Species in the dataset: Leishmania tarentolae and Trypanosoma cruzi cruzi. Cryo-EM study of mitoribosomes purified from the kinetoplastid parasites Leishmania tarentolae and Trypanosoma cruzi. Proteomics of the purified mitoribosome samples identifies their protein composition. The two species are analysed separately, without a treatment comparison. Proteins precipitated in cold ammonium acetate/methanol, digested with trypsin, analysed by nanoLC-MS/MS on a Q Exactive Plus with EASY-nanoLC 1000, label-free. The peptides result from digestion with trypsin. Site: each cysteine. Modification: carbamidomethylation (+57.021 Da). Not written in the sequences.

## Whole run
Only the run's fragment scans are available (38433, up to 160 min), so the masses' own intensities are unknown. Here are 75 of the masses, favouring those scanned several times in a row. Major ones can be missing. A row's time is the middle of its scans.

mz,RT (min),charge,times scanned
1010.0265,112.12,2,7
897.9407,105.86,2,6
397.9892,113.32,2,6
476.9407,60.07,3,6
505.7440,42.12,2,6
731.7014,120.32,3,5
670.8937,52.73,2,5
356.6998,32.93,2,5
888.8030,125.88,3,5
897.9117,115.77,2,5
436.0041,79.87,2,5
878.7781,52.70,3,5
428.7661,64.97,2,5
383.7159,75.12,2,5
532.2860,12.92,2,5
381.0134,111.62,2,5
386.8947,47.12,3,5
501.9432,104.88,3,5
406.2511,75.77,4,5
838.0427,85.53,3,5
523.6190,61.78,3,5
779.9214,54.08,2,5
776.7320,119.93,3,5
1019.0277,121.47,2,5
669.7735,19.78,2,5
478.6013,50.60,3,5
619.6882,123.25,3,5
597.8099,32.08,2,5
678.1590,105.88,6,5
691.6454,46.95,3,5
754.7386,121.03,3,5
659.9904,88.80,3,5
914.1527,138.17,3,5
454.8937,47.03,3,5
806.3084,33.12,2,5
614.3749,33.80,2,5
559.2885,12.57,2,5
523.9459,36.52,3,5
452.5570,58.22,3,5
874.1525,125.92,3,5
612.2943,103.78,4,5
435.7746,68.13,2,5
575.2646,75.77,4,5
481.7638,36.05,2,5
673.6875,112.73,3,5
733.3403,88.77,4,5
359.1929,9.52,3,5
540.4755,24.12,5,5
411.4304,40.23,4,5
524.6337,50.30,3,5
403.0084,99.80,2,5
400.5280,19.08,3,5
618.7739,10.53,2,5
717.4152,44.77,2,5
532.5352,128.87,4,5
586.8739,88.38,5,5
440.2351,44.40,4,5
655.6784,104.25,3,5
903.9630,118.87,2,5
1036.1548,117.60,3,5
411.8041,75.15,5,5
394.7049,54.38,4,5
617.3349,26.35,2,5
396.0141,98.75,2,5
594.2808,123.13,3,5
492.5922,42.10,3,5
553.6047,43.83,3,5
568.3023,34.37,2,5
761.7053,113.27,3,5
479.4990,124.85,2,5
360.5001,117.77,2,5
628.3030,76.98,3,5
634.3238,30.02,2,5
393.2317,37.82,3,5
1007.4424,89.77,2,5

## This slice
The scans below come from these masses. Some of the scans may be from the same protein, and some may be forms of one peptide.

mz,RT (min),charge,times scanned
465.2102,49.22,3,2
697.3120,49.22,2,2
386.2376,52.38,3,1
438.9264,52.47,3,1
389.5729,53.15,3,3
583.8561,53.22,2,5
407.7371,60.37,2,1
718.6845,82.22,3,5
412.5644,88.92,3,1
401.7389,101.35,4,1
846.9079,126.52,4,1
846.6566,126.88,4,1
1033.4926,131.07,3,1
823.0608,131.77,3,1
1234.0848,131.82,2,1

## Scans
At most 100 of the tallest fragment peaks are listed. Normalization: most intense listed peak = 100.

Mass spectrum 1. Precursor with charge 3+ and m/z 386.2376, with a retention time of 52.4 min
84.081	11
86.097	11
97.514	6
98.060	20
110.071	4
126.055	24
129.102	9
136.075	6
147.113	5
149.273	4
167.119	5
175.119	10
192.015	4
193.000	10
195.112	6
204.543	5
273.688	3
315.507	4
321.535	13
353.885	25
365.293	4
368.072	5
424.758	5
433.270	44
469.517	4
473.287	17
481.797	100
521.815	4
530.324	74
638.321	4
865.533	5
Candidate sequences: {"PPPPGLRPVAR": "85%"}
From: Uncharacterized protein (C3747_33g76, A0A2V2X350, Trypanosoma cruzi)
Labelled peaks: 481.797 y9++, 530.324 y10++, 433.270 y8++, 353.885 y10+++, 473.287 y9-NH3++, 321.535 y9+++, 86.097 imm L/I, 175.119 y1, 195.112 b2, 424.758 y8-NH3++, 865.533 y8, 167.119 a2, 521.815 y10-NH3++

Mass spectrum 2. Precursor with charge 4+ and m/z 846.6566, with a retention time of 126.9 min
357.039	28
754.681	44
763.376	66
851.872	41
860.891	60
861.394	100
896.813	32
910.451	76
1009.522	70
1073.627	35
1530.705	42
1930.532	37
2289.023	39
Candidate sequences: {"ERSWETKTVGEESSNPVCNALVFPYCVPK": "60%"}
From: Uncharacterized protein (C3747_33g76, A0A2V2X350, Trypanosoma cruzi), if the peptide is right
Labelled peaks: 861.394 b15++ M+1, 910.451 y7, 1009.522 y8, 763.376 y6, 860.891 b15++, 754.681 b20+++

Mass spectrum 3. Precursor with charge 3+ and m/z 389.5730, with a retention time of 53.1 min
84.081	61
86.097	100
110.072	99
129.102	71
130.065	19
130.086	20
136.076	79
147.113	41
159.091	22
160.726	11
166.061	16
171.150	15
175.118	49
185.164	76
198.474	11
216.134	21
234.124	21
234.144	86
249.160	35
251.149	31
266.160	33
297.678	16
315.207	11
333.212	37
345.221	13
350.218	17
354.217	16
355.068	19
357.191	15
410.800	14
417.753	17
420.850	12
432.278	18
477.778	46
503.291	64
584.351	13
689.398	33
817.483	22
Candidate sequences: {"VLHKWAVVSK": "99%"}
From: Uncharacterized protein (C3747_33g76, A0A2V2X350, Trypanosoma cruzi)
Labelled peaks: 86.097 imm L/I, 110.072 imm H, 234.144 y2, 185.164 a2, 129.102 y1-H2O, 84.081 imm K-NH3, 477.778 y8++, 147.113 y1, 333.212 y3, 266.160 internal HK, 689.398 y6, 251.149 internal LH, 159.091 imm W, 216.134 y2-H2O, 130.086 y1-NH3, 432.278 y4, 350.218 b3, 417.753 b7++, 357.191 internal WAV

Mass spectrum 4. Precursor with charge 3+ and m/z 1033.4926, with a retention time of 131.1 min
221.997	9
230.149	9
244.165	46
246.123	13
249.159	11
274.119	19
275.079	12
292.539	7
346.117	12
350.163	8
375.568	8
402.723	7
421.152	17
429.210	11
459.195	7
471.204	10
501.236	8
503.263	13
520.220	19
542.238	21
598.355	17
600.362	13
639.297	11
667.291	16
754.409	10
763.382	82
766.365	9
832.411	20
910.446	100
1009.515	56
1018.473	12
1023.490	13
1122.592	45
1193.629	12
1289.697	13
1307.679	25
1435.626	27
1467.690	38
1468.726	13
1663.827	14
Candidate sequences: {"SWETKTVGEESSNPVCNALVFPYCVPK": "99%"}
From: Uncharacterized protein (C3747_33g76, A0A2V2X350, Trypanosoma cruzi)
Labelled peaks: 910.446 y7, 763.382 y6, 1009.515 y8, 244.165 y2, 1122.592 y9, 1467.690 y12, 1435.626 b13, 1307.679 y11, 542.238 internal PVCNA, 832.411 b7, 520.220 internal PYCV, 274.119 b2, 421.152 internal PYC, 1663.827 y14, 246.123 a2, 503.263 y4, 346.117 internal CNA, 275.079 internal CN, 1018.473 b9, 1193.629 y10, 471.204 internal NPVC, 230.149 internal TK, 501.236 b9-NH3++

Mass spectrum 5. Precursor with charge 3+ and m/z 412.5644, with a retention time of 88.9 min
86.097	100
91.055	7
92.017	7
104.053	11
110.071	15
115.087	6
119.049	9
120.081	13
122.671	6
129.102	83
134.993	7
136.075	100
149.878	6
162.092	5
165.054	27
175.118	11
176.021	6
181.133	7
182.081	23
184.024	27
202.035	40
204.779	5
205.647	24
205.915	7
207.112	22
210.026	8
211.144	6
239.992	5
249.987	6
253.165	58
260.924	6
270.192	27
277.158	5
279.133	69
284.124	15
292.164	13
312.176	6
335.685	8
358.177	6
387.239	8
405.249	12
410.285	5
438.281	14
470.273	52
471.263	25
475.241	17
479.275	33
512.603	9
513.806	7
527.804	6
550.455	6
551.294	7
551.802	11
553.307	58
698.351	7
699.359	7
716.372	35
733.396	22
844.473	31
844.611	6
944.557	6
Candidate sequences: {"LRPADYKIPY": "99%"}
From: Uncharacterized protein (C3747_33g76, A0A2V2X350, Trypanosoma cruzi)
Labelled peaks: 136.075 imm Y, 86.097 imm L/I, 279.133 y2, 253.165 b2-NH3, 553.307 b5, 470.273 b8-H2O++, 716.372 b6, 479.275 b8++, 844.473 b7, 270.192 b2, 182.081 y1, 475.241 y8-NH3++, 284.124 internal PAD, 438.281 b4, 292.164 internal YK, 405.249 internal YKI, 175.118 b3-H2O++, 527.804 b9++, 211.144 internal IP, 410.285 a4, 277.158 b5++

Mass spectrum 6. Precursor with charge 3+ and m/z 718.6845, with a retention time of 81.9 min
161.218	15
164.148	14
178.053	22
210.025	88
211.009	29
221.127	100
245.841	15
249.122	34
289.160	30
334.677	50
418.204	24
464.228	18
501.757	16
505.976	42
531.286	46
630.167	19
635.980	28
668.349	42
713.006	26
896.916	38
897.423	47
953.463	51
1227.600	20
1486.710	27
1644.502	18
Candidate sequences: {"TFIKDRYTSDMQHIENR": "90%"}
From: Uncharacterized protein (C3747_33g76, A0A2V2X350, Trypanosoma cruzi)
Labelled peaks: 221.127 a2, 953.463 y15++, 334.677 y5++, 897.423 y14++ M+1, 531.286 y4, 668.349 y5, 896.916 y14++, 249.122 b2, 289.160 y2, 635.980 y15+++, 1486.710 b12, 713.006 prec-NH3+++, 418.204 y3, 1227.600 b10, 464.228 y7++

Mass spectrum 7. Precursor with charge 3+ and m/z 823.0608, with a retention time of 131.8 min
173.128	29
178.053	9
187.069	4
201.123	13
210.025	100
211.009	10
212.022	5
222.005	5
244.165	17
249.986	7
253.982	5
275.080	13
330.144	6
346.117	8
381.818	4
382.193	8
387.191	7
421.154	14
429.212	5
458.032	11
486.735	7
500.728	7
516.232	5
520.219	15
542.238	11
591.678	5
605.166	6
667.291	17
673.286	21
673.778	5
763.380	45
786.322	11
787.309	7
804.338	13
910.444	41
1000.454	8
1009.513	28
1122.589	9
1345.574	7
Against scan 4, the neutral mass is about 631.30 Da lighter. Shared peaks include that scan's y2, y6, y7, y8 and y9. Shifted by that mass: that scan's b13 to 804.338 (b8 here).
Candidate sequences: {"TVGEESSNPVCNALVFPYCVPK": "90%"}
From: Uncharacterized protein (C3747_33g76, A0A2V2X350, Trypanosoma cruzi)
Labelled peaks: 763.380 y6, 910.444 y7, 173.128 a2, 1009.513 y8, 244.165 y2, 520.219 internal PYCV, 421.154 internal PYC, 275.080 internal CN, 804.338 b8, 201.123 b2, 786.322 b8-H2O, 542.238 internal PVCNA, 1122.589 y9, 1000.454 b10, 382.193 y6++, 346.117 internal CNA, 1345.574 b13, 787.309 b8-NH3, 387.191 b4, 516.232 b5, 187.069 internal GE

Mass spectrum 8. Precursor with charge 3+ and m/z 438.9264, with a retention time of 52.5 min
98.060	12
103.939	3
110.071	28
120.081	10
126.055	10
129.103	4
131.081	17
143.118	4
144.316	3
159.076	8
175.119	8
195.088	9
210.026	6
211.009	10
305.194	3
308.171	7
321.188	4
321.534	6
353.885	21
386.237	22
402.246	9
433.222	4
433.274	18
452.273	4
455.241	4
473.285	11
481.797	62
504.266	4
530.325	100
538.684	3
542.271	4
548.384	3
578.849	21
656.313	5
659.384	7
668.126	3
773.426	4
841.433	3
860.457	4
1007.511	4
Relative to scan 1, the neutral mass is about 158.07 Da heavier. Recurring here: that scan's y1, y8++, y9++, y10++ and y10+++.
Candidate sequences: {"SAPPPPGLRPVAR": "90%"}
From: Uncharacterized protein (C3747_33g76, A0A2V2X350, Trypanosoma cruzi)
Labelled peaks: 530.325 y10++, 481.797 y9++, 386.237 y11+++, 578.849 y11++, 353.885 y10+++, 433.274 y8++, 131.081 a2, 473.285 y9-NH3++, 159.076 b2, 175.119 y1
Another precursor seems to contribute: HGIFSNEKNIR (3+, m/z 438.90): 195.088 b2, 308.171 b3, 402.246 y3, 455.241 b4, 542.271 b5, 656.313 b6, 659.384 y5, 773.426 y6, 860.457 y7

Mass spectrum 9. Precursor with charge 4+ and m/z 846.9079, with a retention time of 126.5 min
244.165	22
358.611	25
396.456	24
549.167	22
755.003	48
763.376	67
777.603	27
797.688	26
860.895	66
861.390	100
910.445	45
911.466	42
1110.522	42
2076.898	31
Candidate sequences: {"ERSWETKTVGEESSNPVCNALVFPYCVPK as its M+1 isotope": "60%"}
From: Uncharacterized protein (C3747_33g76, A0A2V2X350, Trypanosoma cruzi), if the peptide is right
Labelled peaks: 861.390 b15++ M+1, 763.376 y6, 860.895 b15++, 910.445 y7, 2076.898 b18, 244.165 y2

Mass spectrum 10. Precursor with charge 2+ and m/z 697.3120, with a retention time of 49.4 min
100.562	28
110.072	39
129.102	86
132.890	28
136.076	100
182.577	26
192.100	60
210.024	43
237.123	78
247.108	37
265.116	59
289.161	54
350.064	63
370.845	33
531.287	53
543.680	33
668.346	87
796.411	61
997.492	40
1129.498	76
Compared with scan 6, this peptide measures about 760.42 Da lighter. Recurring here: that scan's y2, y4 and y5.
Candidate sequences: {"YTSDMQHIENR": "99%"}
From: Uncharacterized protein (C3747_33g76, A0A2V2X350, Trypanosoma cruzi)
Labelled peaks: 136.076 imm Y, 668.346 y5, 237.123 a2, 1129.498 y9, 796.411 y6, 265.116 b2, 289.161 y2, 531.287 y4, 110.072 imm H, 247.108 b2-H2O

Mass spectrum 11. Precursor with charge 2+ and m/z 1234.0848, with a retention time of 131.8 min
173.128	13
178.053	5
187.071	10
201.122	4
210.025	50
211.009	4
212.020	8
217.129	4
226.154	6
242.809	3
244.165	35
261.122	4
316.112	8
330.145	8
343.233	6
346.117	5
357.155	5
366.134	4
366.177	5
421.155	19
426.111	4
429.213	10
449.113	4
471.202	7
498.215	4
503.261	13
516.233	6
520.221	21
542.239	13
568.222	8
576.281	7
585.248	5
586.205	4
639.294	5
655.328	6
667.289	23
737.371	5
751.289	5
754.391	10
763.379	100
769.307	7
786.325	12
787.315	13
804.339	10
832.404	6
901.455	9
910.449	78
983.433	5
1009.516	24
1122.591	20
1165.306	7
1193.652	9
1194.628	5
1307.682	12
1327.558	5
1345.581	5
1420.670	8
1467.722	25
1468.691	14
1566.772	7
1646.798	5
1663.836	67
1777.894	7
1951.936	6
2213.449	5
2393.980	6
The same neutral mass as scan 7, in a different charge state and at about the same time. Recurring here: scan 7's b5, b8, b13, y2, y6, y7, y8 and y9.
Candidate sequences: {"TVGEESSNPVCNALVFPYCVPK": "99%"}
From: Uncharacterized protein (C3747_33g76, A0A2V2X350, Trypanosoma cruzi)
Labelled peaks: 763.379 y6, 910.449 y7, 1663.836 y14, 244.165 y2, 1467.722 y12, 1009.516 y8, 520.221 internal PYCV, 1122.591 y9, 421.155 internal PYC, 173.128 a2, 503.261 y4, 787.315 b8-NH3, 542.239 internal PVCNA, 786.325 b8-H2O, 1307.682 y11, 804.339 b8, 187.071 internal GE, 1193.652 y10, 316.112 internal GEE, 568.222 internal FPYC, 471.202 internal NPVC, 1777.894 y15, 1566.772 y13, 1951.936 y17, 516.233 b5, 832.404 y14++, 226.154 y2-H2O, 343.233 y3, 983.433 b10-NH3, 585.248 b6-H2O, 1327.558 b13-H2O, 1345.581 b13, 346.117 internal CNA, 1646.798 y14-NH3, 261.122 internal PY, 498.215 b5-H2O, 201.122 b2

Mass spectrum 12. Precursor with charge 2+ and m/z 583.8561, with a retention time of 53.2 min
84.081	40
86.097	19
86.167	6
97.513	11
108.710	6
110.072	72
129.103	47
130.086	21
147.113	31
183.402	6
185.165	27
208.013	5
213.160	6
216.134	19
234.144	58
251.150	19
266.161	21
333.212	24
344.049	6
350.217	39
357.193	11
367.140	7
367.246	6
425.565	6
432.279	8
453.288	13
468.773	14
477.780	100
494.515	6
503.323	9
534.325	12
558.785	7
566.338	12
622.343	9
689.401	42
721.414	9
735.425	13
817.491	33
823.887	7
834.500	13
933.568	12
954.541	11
Same neutral mass as scan 3, in a different charge state and at about the same time. The peaks in common include that scan's b3, y1, y2, y3, y4, y6 and y8++.
Candidate sequences: {"VLHKWAVVSK": "99%"}
From: Uncharacterized protein (C3747_33g76, A0A2V2X350, Trypanosoma cruzi)
Labelled peaks: 477.780 y8++, 110.072 imm H, 234.144 y2, 129.103 y1-H2O, 689.401 y6, 84.081 imm K-NH3, 350.217 b3, 817.491 y7, 147.113 y1, 185.165 a2, 333.212 y3, 130.086 y1-NH3, 266.161 internal HK, 216.134 y2-H2O, 86.097 imm L/I, 251.150 internal LH, 468.773 y8-H2O++, 735.425 b6, 834.500 b7, 534.325 y9++, 933.568 b8, 954.541 y8, 357.193 internal WAV, 503.323 y5, 432.279 y4, 213.160 b2

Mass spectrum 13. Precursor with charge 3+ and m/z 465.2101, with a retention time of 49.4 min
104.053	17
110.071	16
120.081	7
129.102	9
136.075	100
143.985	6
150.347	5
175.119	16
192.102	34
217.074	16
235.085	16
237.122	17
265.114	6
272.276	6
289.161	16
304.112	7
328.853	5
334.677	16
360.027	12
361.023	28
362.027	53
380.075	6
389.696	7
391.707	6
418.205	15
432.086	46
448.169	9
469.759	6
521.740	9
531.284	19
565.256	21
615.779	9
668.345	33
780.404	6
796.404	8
Same neutral mass as scan 10, at another charge and at about the same time. Shared peaks include scan 10's y2, y4, y5 and y6.
Candidate sequences: {"YTSDMQHIENR": "99%"}
From: Uncharacterized protein (C3747_33g76, A0A2V2X350, Trypanosoma cruzi)
Labelled peaks: 136.075 imm Y, 668.345 y5, 565.256 y9++, 531.284 y4, 237.122 a2, 104.053 imm M, 110.071 imm H, 334.677 y5++, 289.161 y2, 175.119 y1, 418.205 y3, 615.779 y10++, 521.740 y8++, 796.404 y6, 389.696 y6-H2O++, 304.112 internal TSD

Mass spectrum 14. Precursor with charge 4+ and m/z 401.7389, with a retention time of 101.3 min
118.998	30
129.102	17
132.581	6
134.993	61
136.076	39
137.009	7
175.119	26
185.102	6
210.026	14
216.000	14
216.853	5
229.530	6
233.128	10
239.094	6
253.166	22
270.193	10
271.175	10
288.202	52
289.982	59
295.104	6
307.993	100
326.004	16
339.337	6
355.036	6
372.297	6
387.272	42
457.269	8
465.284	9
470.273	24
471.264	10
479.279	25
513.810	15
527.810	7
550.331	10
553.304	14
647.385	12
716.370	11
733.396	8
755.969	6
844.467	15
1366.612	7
Against scan 5, this peptide measures about 368.26 Da heavier. The peaks in common include that scan's b2, b5, b6, b7, b8++ and b9++. Shifted by that mass: scan 5's y1 to 550.331 (y4 here), y2 to 647.385 (y5 here).
Candidate sequences: {"LRPADYKIPYVLR": "99%"}
From: Uncharacterized protein (C3747_33g76, A0A2V2X350, Trypanosoma cruzi)
Labelled peaks: 288.202 y2, 387.272 y3, 136.076 imm Y, 175.119 y1, 479.279 b8++, 470.273 b8-H2O++, 253.166 b2-NH3, 844.467 b7, 553.304 b5, 647.385 y5, 716.370 b6, 550.331 y4, 270.193 b2, 271.175 y2-NH3, 527.810 b9++

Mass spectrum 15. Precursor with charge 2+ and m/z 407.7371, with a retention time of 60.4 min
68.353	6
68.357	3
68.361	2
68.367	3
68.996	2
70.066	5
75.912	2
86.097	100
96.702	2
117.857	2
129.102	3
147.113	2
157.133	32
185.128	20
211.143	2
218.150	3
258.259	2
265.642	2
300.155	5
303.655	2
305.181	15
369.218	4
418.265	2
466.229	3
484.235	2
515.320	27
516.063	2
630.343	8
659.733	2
Candidate sequences: {"LADPLSAK": "99%"}
From: Uncharacterized protein (C3747_33g76, A0A2V2X350, Trypanosoma cruzi)
Labelled peaks: 86.097 imm L/I, 157.133 a2, 515.320 y5, 185.128 b2, 305.181 y3, 630.343 y6, 300.155 b3, 70.066 imm P, 218.150 y2, 129.102 y1-H2O, 211.143 internal PL, 418.265 y4, 147.113 y1

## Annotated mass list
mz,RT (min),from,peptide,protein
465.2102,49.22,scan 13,YTSDMQHIENR,Uncharacterized protein (A0A2V2X350)
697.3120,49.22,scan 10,YTSDMQHIENR,Uncharacterized protein (A0A2V2X350)
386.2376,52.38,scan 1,PPPPGLRPVAR,Uncharacterized protein (A0A2V2X350)
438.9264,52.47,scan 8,SAPPPPGLRPVAR,Uncharacterized protein (A0A2V2X350)
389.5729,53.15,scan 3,VLHKWAVVSK,Uncharacterized protein (A0A2V2X350)
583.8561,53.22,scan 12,VLHKWAVVSK,Uncharacterized protein (A0A2V2X350)
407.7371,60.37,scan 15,LADPLSAK,Uncharacterized protein (A0A2V2X350)
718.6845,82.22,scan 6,TFIKDRYTSDMQHIENR,Uncharacterized protein (A0A2V2X350)
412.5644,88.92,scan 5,LRPADYKIPY,Uncharacterized protein (A0A2V2X350)
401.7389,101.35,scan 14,LRPADYKIPYVLR,Uncharacterized protein (A0A2V2X350)
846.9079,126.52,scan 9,ERSWETKTVGEESSNPVCNALVFPYCVPK as its M+1 isotope (uncertain),"Uncharacterized protein (A0A2V2X350), if the peptide is right"
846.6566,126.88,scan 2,ERSWETKTVGEESSNPVCNALVFPYCVPK (uncertain),"Uncharacterized protein (A0A2V2X350), if the peptide is right"
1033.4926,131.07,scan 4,SWETKTVGEESSNPVCNALVFPYCVPK,Uncharacterized protein (A0A2V2X350)
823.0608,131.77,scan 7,TVGEESSNPVCNALVFPYCVPK,Uncharacterized protein (A0A2V2X350)
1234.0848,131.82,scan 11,TVGEESSNPVCNALVFPYCVPK,Uncharacterized protein (A0A2V2X350)

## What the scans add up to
- Scans 1, 3, 4, 5, 6, 7, 8, 10, 11, 12, 13, 14 and 15: 10 peptides of Uncharacterized protein (C3747_33g76, A0A2V2X350, Trypanosoma cruzi). These scans cover residues 2-24, 32-61, 131-157 and 165-172 of its 185 residues. Scans 2 and 9 may belong here too.